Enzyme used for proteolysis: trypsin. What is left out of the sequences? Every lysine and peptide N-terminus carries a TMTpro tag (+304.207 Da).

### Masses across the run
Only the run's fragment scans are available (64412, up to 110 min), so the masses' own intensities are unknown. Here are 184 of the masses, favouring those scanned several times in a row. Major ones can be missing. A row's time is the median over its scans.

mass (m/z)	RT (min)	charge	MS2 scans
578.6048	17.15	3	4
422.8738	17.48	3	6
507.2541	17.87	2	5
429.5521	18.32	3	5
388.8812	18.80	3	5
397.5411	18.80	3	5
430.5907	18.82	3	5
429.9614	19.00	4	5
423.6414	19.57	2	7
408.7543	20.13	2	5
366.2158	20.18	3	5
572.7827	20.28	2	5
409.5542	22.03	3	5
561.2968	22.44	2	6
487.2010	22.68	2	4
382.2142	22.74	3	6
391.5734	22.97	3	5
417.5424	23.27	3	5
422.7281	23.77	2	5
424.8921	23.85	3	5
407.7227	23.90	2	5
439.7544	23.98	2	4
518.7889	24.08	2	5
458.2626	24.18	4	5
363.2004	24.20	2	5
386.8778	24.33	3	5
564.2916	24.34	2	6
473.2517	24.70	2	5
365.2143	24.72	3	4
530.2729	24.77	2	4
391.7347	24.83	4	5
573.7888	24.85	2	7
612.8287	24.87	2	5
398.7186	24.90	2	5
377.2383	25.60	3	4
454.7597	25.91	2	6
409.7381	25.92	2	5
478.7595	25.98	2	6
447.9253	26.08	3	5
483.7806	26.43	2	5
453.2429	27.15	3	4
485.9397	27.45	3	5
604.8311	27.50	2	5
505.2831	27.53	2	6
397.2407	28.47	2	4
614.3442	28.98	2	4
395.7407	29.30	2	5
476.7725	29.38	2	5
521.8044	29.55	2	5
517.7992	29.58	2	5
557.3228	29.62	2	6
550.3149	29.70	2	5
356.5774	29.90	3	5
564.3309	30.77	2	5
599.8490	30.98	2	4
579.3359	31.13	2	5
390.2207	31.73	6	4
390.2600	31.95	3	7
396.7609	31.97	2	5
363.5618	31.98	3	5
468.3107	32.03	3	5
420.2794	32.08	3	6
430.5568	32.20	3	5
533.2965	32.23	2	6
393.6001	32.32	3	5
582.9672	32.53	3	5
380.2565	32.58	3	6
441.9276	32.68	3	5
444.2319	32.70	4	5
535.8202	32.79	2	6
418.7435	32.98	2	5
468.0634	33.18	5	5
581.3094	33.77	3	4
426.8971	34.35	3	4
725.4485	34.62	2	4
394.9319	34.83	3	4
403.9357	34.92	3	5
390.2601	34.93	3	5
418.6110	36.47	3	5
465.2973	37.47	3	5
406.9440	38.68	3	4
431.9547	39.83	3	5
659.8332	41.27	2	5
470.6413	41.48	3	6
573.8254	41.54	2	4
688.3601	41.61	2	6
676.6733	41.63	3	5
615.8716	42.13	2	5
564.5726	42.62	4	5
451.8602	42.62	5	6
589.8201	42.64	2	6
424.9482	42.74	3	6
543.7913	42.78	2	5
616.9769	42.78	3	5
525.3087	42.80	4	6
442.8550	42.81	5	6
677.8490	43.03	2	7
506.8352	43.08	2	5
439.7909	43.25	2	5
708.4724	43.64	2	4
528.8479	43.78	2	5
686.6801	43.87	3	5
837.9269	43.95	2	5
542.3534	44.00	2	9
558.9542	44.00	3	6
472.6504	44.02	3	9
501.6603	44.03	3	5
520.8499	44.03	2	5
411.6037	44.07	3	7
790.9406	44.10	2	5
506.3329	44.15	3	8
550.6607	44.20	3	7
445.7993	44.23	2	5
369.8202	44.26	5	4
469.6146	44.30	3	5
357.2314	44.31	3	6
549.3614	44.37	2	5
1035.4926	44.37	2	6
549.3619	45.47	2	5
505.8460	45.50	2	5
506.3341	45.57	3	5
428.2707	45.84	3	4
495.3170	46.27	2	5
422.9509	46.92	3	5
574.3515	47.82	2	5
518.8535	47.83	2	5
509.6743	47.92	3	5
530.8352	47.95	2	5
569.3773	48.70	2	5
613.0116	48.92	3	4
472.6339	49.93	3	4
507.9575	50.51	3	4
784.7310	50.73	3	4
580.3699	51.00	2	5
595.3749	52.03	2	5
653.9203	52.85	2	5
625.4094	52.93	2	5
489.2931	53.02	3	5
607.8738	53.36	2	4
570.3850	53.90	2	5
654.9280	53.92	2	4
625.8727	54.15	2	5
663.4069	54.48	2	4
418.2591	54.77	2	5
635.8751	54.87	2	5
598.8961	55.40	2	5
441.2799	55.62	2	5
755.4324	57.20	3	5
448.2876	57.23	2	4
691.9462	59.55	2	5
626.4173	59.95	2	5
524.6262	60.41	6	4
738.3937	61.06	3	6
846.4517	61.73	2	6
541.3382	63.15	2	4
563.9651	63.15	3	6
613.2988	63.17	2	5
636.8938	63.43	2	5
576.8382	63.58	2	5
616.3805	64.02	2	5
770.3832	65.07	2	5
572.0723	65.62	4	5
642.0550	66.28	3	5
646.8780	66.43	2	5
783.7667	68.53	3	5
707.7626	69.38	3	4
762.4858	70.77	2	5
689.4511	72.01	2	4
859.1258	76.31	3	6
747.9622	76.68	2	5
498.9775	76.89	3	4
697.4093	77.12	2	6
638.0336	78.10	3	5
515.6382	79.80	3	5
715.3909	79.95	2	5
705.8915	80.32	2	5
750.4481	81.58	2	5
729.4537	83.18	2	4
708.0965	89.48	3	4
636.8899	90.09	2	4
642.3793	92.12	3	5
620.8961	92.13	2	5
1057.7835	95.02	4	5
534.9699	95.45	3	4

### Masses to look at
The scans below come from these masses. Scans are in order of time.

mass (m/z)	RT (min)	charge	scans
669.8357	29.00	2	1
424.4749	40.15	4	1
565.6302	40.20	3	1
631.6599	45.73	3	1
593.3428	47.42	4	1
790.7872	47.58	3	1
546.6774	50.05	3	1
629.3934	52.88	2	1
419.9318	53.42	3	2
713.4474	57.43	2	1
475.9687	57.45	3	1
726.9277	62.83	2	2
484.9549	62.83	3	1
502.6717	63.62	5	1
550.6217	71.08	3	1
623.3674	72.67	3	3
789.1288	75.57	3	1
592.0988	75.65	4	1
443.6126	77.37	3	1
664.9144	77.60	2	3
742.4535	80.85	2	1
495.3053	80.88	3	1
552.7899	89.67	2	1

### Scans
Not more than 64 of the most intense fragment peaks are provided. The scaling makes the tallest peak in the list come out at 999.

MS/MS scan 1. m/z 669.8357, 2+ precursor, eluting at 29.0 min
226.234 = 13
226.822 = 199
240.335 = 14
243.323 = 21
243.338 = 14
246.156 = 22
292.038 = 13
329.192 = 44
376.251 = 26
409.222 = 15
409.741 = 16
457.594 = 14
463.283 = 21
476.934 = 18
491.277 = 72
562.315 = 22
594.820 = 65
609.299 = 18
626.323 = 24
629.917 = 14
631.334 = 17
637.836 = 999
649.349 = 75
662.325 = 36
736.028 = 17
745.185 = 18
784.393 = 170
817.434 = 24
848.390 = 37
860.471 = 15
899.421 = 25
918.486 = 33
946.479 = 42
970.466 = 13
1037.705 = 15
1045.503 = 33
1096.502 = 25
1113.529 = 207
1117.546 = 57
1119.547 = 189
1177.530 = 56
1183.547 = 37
Possible peptides:
1. ADASPAEM(+15.99)AR, 90%
Peak assignments:
mz,ion
637.84,precursor-CH4SO++
784.39,y8-CH4SO+
649.35,b4+
491.28,b2+
329.19,y3-CH4SO+
946.48,b7+
848.39,y8+
918.49,a7+
376.25,b1+
899.42,y9-CH4SO+
626.32,y6-CH4SO+
817.43,b6+
246.16,y2+
562.32,b3+
463.28,a2+
631.33,b4-H2O+

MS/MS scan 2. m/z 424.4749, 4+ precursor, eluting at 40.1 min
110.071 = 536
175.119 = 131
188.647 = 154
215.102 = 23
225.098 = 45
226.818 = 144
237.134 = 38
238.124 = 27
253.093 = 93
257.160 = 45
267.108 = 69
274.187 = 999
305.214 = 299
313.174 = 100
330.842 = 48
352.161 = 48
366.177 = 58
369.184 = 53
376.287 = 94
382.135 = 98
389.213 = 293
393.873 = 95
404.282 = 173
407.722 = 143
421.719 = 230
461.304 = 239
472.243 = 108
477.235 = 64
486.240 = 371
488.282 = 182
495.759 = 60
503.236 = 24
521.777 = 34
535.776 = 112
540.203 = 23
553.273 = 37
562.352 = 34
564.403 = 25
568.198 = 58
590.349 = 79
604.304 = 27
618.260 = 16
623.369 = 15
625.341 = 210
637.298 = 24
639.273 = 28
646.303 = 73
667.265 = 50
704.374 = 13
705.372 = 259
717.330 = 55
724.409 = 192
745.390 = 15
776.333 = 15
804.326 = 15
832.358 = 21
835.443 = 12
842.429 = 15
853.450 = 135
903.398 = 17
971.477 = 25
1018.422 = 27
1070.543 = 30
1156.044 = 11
Possible peptides:
1. VGEDHEVHVDVR, 99%
Peak assignments:
mz,ion
274.19,y2+
110.07,immonium H
486.24,b6++
305.21,cleaved tag
389.21,y3+
705.37,b4+
461.30,b2+
421.72,b5++
625.34,y5+
724.41,y6+
488.28,y4+
404.28,b1+
853.45,y7+
175.12,y1+
535.78,b7++
313.17,y5++
382.14,internal EDH
376.29,a1+
253.09,internal DH
590.35,b3+
646.30,y11++
267.11,internal HE
477.24,b6-H2O++
495.76,y8++
366.18,internal HEV
369.18,y9+++
330.84,y8+++
352.16,internal HVD
225.10,internal DH-CO
257.16,y2-NH3+
237.13,internal VH
553.27,y9++
562.35,a3+
1070.54,b7+
604.30,b8++
971.48,b6+
637.30,y11-H2O++
503.24,internal HEVH
215.10,internal VD
842.43,b5+
835.44,y7-H2O+

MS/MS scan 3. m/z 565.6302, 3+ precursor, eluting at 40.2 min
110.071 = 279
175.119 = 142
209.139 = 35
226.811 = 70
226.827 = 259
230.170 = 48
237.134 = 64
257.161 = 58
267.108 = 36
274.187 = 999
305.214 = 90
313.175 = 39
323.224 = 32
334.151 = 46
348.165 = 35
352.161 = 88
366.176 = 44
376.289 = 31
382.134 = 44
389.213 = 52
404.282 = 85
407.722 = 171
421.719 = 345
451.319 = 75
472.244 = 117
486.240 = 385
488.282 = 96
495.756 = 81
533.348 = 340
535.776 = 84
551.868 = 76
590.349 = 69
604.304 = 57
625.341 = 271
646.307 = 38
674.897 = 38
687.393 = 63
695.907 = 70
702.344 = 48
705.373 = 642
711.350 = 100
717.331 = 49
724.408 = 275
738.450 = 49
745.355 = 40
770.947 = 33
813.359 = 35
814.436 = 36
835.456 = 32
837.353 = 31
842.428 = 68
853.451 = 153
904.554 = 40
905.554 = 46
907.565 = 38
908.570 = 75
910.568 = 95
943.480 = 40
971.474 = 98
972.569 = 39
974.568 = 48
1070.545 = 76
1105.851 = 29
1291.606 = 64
The same neutral mass as scan 2, in a different charge state and at about the same time. Shared peaks include that scan's y3+, y4+, y5+, y5++, y6+, y7+, y8++ and y11++.
Possible peptides:
1. VGEDHEVHVDVR, 99%
Peak assignments:
mz,ion
274.19,y2+
705.37,b4+
486.24,b6++
421.72,b5++
110.07,immonium H
724.41,y6+
625.34,y5+
853.45,y7+
175.12,y1+
711.35,b10++
971.47,b6+
488.28,y4+
305.21,cleaved tag
352.16,internal HVD
404.28,b1+
535.78,b7++
495.76,y8++
1070.55,b7+
590.35,b3+
842.43,b5+
1291.61,y11+
237.13,internal VH
257.16,y2-NH3+
604.30,b8++
389.21,y3+
702.34,b10-H2O++
366.18,internal HEV
382.13,internal EDH
943.48,a6+
313.18,y5++
646.31,y11++
814.44,a5+
267.11,internal HE
348.17,internal HEV-H2O
209.14,internal VH-CO
376.29,a1+

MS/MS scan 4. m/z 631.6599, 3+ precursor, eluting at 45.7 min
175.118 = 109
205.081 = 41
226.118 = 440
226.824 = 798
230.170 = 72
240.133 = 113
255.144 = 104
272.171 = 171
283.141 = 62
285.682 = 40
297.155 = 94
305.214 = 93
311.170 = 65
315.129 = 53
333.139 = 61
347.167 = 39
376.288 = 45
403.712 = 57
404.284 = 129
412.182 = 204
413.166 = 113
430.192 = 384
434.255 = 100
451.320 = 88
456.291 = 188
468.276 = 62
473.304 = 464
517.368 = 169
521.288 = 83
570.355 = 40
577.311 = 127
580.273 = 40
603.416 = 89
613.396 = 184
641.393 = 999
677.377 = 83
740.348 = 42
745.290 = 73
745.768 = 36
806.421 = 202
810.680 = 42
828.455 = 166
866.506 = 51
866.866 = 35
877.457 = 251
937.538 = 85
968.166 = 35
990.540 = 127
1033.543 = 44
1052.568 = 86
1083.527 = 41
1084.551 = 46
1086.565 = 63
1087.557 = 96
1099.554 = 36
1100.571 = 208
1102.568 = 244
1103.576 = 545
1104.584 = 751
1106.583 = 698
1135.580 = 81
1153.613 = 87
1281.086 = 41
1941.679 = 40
Possible peptides:
1. PAPAPQADTPAAAPQGE, 99%
Peak assignments:
mz,ion
641.39,b4+
473.30,b2+
430.19,y4+
412.18,y4-H2O+
613.40,a4+
413.17,y4-NH3+
240.13,internal APA
297.16,internal APQ
305.21,cleaved tag
1153.61,b9+
1052.57,b8+
937.54,b7+
311.17,internal PAAA
283.14,internal PQG
333.14,y3+
315.13,y3-H2O+
866.51,b6+
740.35,y8+
205.08,y2+
570.36,b3+
580.27,internal PAPQAD

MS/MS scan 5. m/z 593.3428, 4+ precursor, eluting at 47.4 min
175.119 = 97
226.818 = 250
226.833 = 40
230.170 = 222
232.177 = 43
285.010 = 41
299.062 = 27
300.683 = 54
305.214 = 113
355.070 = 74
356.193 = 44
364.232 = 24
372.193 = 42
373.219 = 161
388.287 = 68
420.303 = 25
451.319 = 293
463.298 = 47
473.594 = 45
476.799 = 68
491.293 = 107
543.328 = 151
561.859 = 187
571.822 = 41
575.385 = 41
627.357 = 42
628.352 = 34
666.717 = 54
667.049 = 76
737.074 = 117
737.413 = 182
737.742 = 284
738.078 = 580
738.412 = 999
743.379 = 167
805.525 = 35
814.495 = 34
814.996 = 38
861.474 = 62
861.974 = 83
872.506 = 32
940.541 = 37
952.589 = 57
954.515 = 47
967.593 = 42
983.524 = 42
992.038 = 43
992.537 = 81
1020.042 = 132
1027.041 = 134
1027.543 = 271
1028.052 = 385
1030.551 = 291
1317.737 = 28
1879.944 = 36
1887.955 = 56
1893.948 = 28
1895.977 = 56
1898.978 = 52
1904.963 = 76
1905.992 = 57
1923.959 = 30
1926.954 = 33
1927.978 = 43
Possible peptides:
1. WHDNKEFKPTR, 99%
Peak assignments:
mz,ion
743.38,b3+
373.22,y3+
543.33,y8+++
305.21,cleaved tag
491.29,b1+
175.12,y1+
667.05,b8+++ 13C
476.80,y5++
952.59,y5+
666.72,b8+++
463.30,a1+
473.59,b6+++
356.19,y3-NH3+
372.19,b3++
627.36,y10+++
815.00,y8++ 13C
940.54,y10++
805.53,y4+
628.35,b2+
814.50,y8++

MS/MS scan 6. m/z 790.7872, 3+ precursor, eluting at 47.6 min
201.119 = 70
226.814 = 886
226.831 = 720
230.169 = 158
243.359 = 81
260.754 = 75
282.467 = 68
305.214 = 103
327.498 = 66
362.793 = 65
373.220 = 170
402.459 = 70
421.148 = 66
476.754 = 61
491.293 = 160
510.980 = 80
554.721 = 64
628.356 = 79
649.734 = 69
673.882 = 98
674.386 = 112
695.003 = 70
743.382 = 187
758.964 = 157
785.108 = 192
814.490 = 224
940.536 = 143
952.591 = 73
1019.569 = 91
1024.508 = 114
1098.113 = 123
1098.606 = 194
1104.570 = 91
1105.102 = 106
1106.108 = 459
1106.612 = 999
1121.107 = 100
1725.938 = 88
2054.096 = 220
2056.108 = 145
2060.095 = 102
The same neutral mass as scan 5, in a different charge state and at about the same time. The peaks in common include that scan's b1+, b2+, b3+, y3+, y5+, y8++ and y10++.
Possible peptides:
1. WHDNKEFKPTR, 99%
Peak assignments:
mz,ion
814.49,y8++
1098.61,b10++
785.11,precursor-NH3+++
743.38,b3+
373.22,y3+
491.29,b1+
940.54,y10++
305.21,cleaved tag
628.36,b2+
952.59,y5+

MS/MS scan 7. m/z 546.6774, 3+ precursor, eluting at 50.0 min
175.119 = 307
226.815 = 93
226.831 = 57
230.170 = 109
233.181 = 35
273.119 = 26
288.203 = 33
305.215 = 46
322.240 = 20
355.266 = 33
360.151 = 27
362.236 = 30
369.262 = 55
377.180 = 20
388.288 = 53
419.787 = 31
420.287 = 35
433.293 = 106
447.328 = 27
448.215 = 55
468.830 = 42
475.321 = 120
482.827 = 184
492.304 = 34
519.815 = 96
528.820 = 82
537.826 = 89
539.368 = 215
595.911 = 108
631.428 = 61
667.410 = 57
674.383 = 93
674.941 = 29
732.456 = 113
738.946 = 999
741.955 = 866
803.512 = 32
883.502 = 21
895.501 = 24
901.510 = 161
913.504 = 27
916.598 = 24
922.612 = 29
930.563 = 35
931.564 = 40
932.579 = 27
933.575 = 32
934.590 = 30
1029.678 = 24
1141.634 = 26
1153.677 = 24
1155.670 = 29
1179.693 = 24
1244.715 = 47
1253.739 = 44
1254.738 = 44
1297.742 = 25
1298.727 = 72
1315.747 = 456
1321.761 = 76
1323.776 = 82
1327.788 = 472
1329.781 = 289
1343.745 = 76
Possible peptides:
1. KQVILASDR, 99%
Peak assignments:
mz,ion
175.12,y1+
539.37,b4++
482.83,b3++
901.51,y8+
732.46,b8++
595.91,b5++
433.29,b2++
674.38,y6+
631.43,b6++
448.22,y4+
369.26,b1++
305.22,cleaved tag
674.94,b7++
360.15,y3-NH3+
273.12,y2-NH3+
883.50,y8-H2O+
377.18,y3+

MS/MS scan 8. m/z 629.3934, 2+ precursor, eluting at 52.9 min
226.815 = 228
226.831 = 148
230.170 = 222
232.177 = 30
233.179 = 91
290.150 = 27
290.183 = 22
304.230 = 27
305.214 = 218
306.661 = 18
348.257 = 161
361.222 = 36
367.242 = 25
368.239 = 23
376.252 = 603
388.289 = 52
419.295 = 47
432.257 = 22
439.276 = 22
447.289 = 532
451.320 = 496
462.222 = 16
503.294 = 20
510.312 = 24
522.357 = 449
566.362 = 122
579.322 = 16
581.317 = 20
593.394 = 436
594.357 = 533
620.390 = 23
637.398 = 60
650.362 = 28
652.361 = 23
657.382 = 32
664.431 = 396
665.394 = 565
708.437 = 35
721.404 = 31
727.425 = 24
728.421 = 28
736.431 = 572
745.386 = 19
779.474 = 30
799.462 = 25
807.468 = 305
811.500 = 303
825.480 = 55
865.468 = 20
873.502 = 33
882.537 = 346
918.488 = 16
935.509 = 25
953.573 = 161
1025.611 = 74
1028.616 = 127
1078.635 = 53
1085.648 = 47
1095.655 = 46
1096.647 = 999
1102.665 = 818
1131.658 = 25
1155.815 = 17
Possible peptides:
1. AAFAAAK, 99%
Peak assignments:
mz,ion
376.25,b1+
736.43,b5+
665.39,b4+
594.36,b3+
447.29,b2+
451.32,y1+
522.36,y2+
593.39,y3+
664.43,y4+
882.54,y6+
807.47,b6+
811.50,y5+
305.21,cleaved tag
348.26,a1+
566.36,a3+
637.40,a4+
419.30,a2+
708.44,a5+
779.47,a6+
290.15,internal AFA
620.39,precursor-H2O++

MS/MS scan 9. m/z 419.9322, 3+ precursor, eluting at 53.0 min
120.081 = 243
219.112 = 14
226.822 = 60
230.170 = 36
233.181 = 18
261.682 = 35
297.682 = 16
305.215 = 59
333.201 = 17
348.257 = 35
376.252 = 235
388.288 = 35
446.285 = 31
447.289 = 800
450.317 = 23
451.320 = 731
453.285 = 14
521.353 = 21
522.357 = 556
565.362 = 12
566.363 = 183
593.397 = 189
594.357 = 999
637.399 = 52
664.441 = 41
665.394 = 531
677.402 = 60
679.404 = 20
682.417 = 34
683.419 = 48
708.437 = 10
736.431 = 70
Same neutral mass as scan 8, at another charge and at about the same time. The peaks in common include that scan's b1+, b2+, b3+, b4+, b5+, y1+, y2+ and y3+.
Possible peptides:
1. AAFAAAK, 99%
Peak assignments:
mz,ion
594.36,b3+
447.29,b2+
451.32,y1+
522.36,y2+
665.39,b4+
120.08,immonium F
376.25,b1+
593.40,y3+
566.36,a3+
736.43,b5+
305.22,cleaved tag
637.40,a4+
348.26,a1+
261.68,y2++
219.11,internal AF
708.44,a5+

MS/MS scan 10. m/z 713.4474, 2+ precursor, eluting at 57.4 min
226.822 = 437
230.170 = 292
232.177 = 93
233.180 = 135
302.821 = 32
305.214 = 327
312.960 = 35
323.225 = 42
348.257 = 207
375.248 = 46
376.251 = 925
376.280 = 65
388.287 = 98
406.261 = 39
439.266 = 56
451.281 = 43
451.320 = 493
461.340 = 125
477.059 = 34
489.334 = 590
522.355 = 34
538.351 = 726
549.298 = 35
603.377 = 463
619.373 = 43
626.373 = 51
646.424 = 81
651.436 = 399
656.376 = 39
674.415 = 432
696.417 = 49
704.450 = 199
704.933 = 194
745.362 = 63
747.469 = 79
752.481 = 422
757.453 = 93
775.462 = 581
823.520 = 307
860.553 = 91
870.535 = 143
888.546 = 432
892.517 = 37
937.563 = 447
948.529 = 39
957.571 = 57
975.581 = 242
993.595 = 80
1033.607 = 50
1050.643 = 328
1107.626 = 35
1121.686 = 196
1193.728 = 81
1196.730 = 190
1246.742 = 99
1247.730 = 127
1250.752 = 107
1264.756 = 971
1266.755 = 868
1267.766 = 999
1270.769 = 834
Possible peptides:
1. AINATLSK, 99%
Peak assignments:
mz,ion
376.25,b1+
538.35,y2+
489.33,b2+
775.46,b5+
451.32,y1+
603.38,b3+
937.56,y6+
888.55,b6+
674.42,b4+
752.48,y4+
651.44,y3+
1050.64,y7+
305.21,cleaved tag
823.52,y5+
975.58,b7+
348.26,a1+
704.45,precursor-H2O++
704.93,precursor-NH3++
870.54,b6-H2O+
461.34,a2+
757.45,b5-H2O+
860.55,a6+
646.42,a4+
747.47,a5+
957.57,b7-H2O+

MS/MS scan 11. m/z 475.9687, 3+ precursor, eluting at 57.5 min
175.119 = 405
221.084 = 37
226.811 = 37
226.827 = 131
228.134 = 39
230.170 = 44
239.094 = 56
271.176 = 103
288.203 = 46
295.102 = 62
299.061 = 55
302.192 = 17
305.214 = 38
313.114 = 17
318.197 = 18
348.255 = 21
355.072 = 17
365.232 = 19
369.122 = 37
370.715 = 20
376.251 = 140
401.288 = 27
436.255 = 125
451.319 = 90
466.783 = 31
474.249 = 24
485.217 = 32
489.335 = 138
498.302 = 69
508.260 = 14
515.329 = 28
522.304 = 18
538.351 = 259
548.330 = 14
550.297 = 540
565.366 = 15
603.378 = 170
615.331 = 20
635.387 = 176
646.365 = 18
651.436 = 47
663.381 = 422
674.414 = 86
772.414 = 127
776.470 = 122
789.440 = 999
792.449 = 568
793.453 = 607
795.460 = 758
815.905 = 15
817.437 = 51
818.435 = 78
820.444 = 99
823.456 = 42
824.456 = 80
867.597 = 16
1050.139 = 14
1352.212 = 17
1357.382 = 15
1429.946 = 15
The same neutral mass as scan 10, at another charge and at about the same time. Recurring here: scan 10's b1+, b2+, b3+, b4+, y1+, y2+ and y3+.
Possible peptides:
1. AINATLSK, 90%
Peak assignments:
mz,ion
538.35,y2+
603.38,b3+
376.25,b1+
489.34,b2+
451.32,y1+
674.41,b4+
651.44,y3+
305.21,cleaved tag
348.26,a1+

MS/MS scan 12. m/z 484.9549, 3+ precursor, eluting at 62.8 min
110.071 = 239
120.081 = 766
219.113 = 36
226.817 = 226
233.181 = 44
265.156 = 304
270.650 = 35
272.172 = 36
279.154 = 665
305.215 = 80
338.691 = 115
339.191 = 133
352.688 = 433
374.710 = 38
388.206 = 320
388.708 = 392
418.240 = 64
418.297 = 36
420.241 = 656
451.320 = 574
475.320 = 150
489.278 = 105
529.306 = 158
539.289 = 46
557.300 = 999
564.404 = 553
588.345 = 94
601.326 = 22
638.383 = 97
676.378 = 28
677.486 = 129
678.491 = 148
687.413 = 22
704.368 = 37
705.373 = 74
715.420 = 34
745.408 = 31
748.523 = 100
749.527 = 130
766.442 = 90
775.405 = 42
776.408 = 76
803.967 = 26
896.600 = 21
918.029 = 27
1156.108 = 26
Possible peptides:
1. LGYQVVAVSGR, 90%
Peak assignments:
mz,ion
475.32,b2+
489.28,y5+
638.38,b3+
588.35,y6+
766.44,b4+
305.22,cleaved tag
418.24,y4+
418.30,b1+
687.41,y7+
Another precursor seems to contribute: DHFAILK [z=3] - y1+ 451.32, b2+ 557.30, y2+ 564.40, y3+ 677.49, b3+ 704.37, y4+ 748.52, b4+ 775.41

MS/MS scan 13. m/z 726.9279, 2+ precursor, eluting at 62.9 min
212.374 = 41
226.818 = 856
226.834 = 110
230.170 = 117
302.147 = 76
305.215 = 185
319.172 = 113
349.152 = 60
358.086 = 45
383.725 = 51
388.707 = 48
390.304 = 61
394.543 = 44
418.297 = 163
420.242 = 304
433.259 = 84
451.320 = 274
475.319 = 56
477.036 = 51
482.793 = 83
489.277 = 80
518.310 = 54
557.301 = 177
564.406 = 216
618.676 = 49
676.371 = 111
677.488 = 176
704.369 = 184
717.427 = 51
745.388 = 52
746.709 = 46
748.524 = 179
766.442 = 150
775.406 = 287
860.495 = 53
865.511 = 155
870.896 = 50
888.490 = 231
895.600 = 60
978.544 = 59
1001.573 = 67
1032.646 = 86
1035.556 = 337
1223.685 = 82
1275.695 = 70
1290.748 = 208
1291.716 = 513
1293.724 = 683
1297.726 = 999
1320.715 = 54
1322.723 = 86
Same neutral mass as scan 12, in a different charge state and at about the same time. Shared peaks include that scan's b1+, b2+, b4+ and y5+.
Possible peptides:
1. LGYQVVAVSGR, 90%
Peak assignments:
mz,ion
1035.56,y10+
305.22,cleaved tag
418.30,b1+
865.51,b5+
766.44,b4+
319.17,y3+
489.28,y5+
302.15,y3-NH3+
390.30,a1+
978.54,y9+
475.32,b2+

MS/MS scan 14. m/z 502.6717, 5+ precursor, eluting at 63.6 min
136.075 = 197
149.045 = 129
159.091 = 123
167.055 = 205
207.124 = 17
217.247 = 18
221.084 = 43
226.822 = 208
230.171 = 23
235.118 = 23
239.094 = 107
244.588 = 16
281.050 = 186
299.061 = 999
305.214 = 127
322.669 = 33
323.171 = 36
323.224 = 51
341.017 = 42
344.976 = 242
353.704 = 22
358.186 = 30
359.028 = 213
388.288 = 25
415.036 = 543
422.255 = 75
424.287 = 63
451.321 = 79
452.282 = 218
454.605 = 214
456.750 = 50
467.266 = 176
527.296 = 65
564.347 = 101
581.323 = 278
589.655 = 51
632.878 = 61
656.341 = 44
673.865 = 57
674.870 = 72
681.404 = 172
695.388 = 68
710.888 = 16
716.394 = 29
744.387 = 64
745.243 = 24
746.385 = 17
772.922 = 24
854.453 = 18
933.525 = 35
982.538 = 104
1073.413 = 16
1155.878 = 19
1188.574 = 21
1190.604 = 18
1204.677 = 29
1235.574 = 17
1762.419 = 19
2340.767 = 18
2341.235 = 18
Possible peptides:
1. FEYWAM(+15.99)PHKDEK, 99%
Peak assignments:
mz,ion
581.32,b2+
452.28,b1+
454.61,y6+++
136.08,immonium Y
681.40,y6++
305.21,cleaved tag
159.09,immonium W
564.35,y4++
451.32,y1+
422.26,y5+++
695.39,y3+
527.30,y8+++
744.39,b3+
424.29,a1+
632.88,y5++
716.39,a3+

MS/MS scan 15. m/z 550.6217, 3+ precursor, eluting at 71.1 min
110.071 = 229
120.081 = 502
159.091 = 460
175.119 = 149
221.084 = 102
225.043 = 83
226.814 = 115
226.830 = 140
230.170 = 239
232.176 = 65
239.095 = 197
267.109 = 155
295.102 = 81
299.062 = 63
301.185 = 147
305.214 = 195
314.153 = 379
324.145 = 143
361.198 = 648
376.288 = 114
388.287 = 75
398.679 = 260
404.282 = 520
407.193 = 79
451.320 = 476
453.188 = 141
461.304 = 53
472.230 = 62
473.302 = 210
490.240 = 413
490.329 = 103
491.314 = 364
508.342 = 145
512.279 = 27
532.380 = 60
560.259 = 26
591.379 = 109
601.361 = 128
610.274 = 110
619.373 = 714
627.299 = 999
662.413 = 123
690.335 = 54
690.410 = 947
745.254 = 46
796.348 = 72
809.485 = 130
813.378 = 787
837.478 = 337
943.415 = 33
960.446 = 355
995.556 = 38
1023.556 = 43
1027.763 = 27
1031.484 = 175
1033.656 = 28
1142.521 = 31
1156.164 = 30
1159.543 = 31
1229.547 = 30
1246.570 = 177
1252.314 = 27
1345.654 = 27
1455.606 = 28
Possible peptides:
1. VSQAFWHEWR, 99%
Peak assignments:
mz,ion
627.30,y4+
690.41,b4+
813.38,y5+
619.37,b3+
361.20,y2+
404.28,b1+
120.08,immonium F
159.09,immonium W
490.24,y3+
314.15,y4++
491.31,b2+
960.45,y6+
837.48,b5+
398.68,y5-NH3++
110.07,immonium H
473.30,b2-H2O+
305.21,cleaved tag
1246.57,y9+
1031.48,y7+
267.11,internal HE
175.12,y1+
324.15,internal WH
453.19,internal WHE
809.49,a5+
601.36,b3-H2O+
662.41,a4+
376.29,a1+
610.27,y4-NH3+
591.38,a3+
407.19,y5++
796.35,y5-NH3+
472.23,y3-H2O+
1023.56,b6+
995.56,a6+
943.42,y6-NH3+
1142.52,y8-NH3+
1159.54,y8+
1229.55,y9-NH3+

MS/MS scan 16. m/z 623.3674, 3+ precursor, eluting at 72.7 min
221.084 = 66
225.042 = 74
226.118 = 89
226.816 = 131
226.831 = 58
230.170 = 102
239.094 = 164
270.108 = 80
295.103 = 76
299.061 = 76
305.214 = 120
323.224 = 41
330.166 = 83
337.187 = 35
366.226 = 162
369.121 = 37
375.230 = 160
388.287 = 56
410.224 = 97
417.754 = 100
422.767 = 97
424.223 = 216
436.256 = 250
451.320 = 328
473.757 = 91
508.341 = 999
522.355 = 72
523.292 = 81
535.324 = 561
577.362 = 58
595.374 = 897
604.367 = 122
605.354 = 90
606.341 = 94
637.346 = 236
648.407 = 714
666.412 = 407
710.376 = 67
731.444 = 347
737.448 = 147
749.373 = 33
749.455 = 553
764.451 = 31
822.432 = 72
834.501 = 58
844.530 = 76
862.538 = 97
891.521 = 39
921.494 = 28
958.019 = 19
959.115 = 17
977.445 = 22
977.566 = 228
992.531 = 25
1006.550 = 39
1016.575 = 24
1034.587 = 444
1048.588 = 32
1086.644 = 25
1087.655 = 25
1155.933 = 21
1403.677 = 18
Possible peptides:
1. MVITIDGPAASGK, 99%
Peak assignments:
mz,ion
508.34,y2+
595.37,y3+
648.41,b3+
535.32,b2+
749.46,b4+
1034.59,b7+
666.41,y4+
731.44,b4-H2O+
451.32,y1+
436.26,b1+
977.57,b6+
737.45,y5+
305.21,cleaved tag
417.75,y6++
862.54,b5+
226.12,internal GPA
330.17,internal TID
270.11,internal DGP
844.53,b5-H2O+
834.50,y6+
577.36,y3-H2O+
891.52,y7+
1006.55,y8+
1016.58,b7-H2O+

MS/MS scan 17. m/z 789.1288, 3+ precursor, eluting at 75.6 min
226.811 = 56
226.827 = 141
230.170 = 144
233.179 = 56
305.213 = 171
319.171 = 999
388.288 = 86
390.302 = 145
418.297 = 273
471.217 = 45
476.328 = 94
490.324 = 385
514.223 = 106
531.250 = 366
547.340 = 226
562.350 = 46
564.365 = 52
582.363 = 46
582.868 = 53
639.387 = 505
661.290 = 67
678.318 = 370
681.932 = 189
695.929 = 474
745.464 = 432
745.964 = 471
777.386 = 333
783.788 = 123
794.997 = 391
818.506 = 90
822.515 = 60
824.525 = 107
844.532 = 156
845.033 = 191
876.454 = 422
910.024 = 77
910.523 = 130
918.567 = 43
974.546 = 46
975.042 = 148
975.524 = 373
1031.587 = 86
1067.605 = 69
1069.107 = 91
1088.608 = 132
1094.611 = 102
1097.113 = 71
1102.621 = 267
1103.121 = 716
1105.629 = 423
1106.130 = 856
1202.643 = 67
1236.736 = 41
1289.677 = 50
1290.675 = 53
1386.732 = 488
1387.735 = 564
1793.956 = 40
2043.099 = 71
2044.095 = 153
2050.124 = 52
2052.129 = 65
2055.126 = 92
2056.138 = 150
Possible peptides:
1. IEKPSNIVVVFPDSGR, 99%
Peak assignments:
mz,ion
319.17,y3+
1387.74,y13+ 13C
639.39,b6++
1386.73,y13+
695.93,b7++
745.96,b8++ 13C
745.46,b8++
876.45,y8+
795.00,b9++
490.32,b3++
975.52,y9+
678.32,y6+
531.25,y5+
777.39,y7+
418.30,b1+
547.34,b2+
845.03,b10++ 13C
305.21,cleaved tag
844.53,b10++
390.30,a1+
1088.61,y10+
910.52,y14++ 13C
514.22,y5-NH3+
910.02,y14++
661.29,y6-NH3+
1202.64,y11+
582.87,b5++ 13C
1290.68,y12+ 13C
1289.68,y12+
562.35,internal EK
582.36,b5++
974.55,y15++

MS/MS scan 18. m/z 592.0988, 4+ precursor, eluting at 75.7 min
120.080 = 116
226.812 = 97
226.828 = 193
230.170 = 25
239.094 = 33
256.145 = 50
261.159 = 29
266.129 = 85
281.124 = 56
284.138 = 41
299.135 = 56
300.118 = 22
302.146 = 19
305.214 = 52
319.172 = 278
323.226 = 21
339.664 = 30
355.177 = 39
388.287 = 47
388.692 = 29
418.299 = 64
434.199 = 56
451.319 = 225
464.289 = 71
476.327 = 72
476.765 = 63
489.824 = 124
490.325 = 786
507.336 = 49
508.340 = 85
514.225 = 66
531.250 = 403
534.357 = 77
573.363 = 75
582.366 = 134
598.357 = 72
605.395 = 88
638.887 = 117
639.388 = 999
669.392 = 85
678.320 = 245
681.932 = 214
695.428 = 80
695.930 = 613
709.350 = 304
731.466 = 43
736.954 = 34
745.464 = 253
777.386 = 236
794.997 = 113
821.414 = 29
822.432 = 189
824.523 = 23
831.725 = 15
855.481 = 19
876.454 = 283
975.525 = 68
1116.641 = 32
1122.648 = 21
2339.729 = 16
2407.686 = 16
Same neutral mass as scan 17, at another charge and at about the same time. Recurring here: scan 17's b8++, b9++, y3+, y5+, y6+, y7+, y8+ and y9+.
Possible peptides:
1. IEKPSNIVVVFPDSGR, 99%
Peak assignments:
mz,ion
639.39,b6++
490.33,b3++
695.93,b7++
531.25,y5+
876.45,y8+
319.17,y3+
745.46,b8++
678.32,y6+
777.39,y7+
582.37,b5++
120.08,immonium F
795.00,b9++
266.13,y5++
573.36,b5-H2O++
975.53,y9+
514.23,y5-NH3+
418.30,b1+
281.12,internal PSN-H2O
434.20,y4+
299.14,internal PSN
305.21,cleaved tag
736.95,b8-NH3++
339.66,y6++
300.12,internal PDS
302.15,y3-NH3+

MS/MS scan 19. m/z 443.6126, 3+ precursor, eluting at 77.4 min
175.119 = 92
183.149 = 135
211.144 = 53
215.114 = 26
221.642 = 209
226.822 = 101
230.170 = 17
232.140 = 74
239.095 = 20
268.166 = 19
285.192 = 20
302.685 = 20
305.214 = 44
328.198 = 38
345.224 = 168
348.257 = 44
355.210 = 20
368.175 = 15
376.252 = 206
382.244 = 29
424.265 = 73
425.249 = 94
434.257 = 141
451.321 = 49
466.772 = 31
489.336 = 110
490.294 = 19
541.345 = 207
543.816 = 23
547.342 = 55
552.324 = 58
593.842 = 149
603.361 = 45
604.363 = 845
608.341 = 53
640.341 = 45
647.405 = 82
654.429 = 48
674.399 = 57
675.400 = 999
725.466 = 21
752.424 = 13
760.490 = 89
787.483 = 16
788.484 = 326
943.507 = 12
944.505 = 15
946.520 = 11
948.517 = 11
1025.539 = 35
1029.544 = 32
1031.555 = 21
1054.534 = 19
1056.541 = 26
Possible peptides:
1. AIDALVPIGR, 99%
Peak assignments:
mz,ion
675.40,b4+
604.36,b3+
788.48,b5+
221.64,y4++
541.35,y5+
376.25,b1+
345.22,y3+
183.15,internal PI-CO
489.34,b2+
425.25,y4-NH3+
175.12,y1+
760.49,a5+
647.41,a4+
232.14,y2+
424.27,y4-H2O+
211.14,internal PI
654.43,y6+
305.21,cleaved tag
348.26,a1+
328.20,y3-NH3+
215.11,y2-NH3+
725.47,y7+
268.17,internal PIG

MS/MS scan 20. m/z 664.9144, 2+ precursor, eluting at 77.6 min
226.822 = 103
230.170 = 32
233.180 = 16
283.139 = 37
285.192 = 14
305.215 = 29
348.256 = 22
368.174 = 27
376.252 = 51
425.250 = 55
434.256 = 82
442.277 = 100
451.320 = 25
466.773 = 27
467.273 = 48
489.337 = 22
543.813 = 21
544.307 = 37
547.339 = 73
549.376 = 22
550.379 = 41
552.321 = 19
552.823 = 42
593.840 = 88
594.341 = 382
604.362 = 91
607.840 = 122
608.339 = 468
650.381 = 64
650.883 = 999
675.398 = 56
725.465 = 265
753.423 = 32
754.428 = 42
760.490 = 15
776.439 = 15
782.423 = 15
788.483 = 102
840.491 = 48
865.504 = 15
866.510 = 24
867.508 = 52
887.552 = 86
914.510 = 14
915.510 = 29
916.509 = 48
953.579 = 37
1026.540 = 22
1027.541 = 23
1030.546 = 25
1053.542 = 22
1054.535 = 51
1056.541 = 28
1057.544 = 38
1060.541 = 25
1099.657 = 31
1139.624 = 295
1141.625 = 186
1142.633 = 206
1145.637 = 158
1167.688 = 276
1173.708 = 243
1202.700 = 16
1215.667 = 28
Same neutral mass as scan 19, in a different charge state and at about the same time. Recurring here: scan 19's b1+, b2+, b3+, b4+, b5+ and y7+.
Possible peptides:
1. AIDALVPIGR, 99%
Peak assignments:
mz,ion
725.47,y7+
788.48,b5+
442.28,y4+
604.36,b3+
887.55,b6+
675.40,b4+
425.25,y4-NH3+
376.25,b1+
840.49,y8+
953.58,y9+
305.22,cleaved tag
489.34,b2+
348.26,a1+
760.49,a5+

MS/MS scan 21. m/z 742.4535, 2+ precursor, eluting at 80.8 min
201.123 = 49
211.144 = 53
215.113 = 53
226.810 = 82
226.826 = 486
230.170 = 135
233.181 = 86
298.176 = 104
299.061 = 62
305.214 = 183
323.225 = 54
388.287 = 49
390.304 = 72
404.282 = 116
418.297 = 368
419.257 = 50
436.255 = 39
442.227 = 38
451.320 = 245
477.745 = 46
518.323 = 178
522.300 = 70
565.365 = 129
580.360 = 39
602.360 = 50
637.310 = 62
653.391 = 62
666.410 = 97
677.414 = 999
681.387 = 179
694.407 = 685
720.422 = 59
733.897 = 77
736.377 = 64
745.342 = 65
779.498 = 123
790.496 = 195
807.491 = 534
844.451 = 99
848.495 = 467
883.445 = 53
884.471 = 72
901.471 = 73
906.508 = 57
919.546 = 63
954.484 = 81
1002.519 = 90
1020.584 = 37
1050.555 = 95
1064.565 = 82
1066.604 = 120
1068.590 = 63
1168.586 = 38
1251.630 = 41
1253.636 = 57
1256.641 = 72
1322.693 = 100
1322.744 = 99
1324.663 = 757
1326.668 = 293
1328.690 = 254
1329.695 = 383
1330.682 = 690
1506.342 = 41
Possible peptides:
1. LFEIPEK, 99%
Peak assignments:
mz,ion
677.41,y3+
694.41,b3+
807.49,b4+
418.30,b1+
451.32,y1+
790.50,y4+
305.21,cleaved tag
565.37,b2+
779.50,a4+
1066.60,y6+
666.41,a3+
390.30,a1+
919.55,y5+
580.36,y2+

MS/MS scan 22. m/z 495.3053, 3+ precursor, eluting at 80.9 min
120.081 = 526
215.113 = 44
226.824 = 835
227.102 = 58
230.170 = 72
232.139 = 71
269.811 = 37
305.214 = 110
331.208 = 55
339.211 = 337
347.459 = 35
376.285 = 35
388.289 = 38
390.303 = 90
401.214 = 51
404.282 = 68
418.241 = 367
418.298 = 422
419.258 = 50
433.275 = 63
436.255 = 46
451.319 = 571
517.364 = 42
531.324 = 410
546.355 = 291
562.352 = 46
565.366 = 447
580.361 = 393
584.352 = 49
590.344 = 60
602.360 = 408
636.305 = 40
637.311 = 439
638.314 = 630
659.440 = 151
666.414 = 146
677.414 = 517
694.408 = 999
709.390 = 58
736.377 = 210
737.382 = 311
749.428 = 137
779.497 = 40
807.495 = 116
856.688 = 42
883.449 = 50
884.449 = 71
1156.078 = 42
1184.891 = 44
The same neutral mass as scan 21, in a different charge state and at about the same time. Shared peaks include scan 21's b1+, b2+, b3+, b4+, y1+, y2+ and y3+.
Possible peptides:
1. LFEIPEK, 99%
Peak assignments:
mz,ion
694.41,b3+
451.32,y1+
120.08,immonium F
677.41,y3+
565.37,b2+
418.30,b1+
580.36,y2+
339.21,y3++
666.41,a3+
807.50,b4+
305.21,cleaved tag
390.30,a1+
227.10,internal PE
562.35,y2-H2O+
779.50,a4+
Another precursor seems to contribute: MSDVFALSVGR [z=3] - y2+ 232.14, y3+ 331.21, y4+ 418.24, y5+ 531.32, y6+ 602.36, b3+ 638.31, b4+ 737.38, y7+ 749.43, b5+ 884.45

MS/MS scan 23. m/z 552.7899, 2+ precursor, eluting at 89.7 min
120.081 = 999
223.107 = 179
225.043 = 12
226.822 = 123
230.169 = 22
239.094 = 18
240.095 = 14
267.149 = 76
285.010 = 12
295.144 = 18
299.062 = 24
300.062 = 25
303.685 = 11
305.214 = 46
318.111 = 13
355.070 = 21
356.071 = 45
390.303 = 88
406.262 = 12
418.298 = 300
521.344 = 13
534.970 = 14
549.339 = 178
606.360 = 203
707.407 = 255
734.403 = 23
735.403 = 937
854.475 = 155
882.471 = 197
Possible peptides:
1. IMGEFFG, 98%
Peak assignments:
mz,ion
120.08,immonium F
735.40,b4+
418.30,b1+
707.41,a4+
606.36,b3+
882.47,b5+
223.11,y2+
549.34,b2+
854.48,a5+
390.30,a1+
267.15,internal FF-CO
305.21,cleaved tag
295.14,internal FF
318.11,internal MGE
521.34,a2+

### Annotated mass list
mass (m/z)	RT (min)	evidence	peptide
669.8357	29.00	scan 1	ADASPAEM(+15.99)AR
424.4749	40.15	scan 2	VGEDHEVHVDVR
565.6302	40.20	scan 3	VGEDHEVHVDVR
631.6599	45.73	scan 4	PAPAPQADTPAAAPQGE
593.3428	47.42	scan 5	WHDNKEFKPTR
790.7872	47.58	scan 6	WHDNKEFKPTR
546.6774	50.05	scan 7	KQVILASDR
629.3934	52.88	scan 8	AAFAAAK
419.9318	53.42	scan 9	AAFAAAK
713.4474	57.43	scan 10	AINATLSK
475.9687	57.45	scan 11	AINATLSK
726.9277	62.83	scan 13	LGYQVVAVSGR
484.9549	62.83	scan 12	LGYQVVAVSGR
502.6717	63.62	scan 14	FEYWAM(+15.99)PHKDEK
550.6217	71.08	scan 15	VSQAFWHEWR
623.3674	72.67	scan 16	MVITIDGPAASGK
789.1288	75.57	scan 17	IEKPSNIVVVFPDSGR
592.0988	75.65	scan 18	IEKPSNIVVVFPDSGR
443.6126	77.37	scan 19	AIDALVPIGR
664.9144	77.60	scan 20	AIDALVPIGR
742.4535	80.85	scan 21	LFEIPEK
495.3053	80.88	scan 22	LFEIPEK
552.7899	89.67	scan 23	IMGEFFG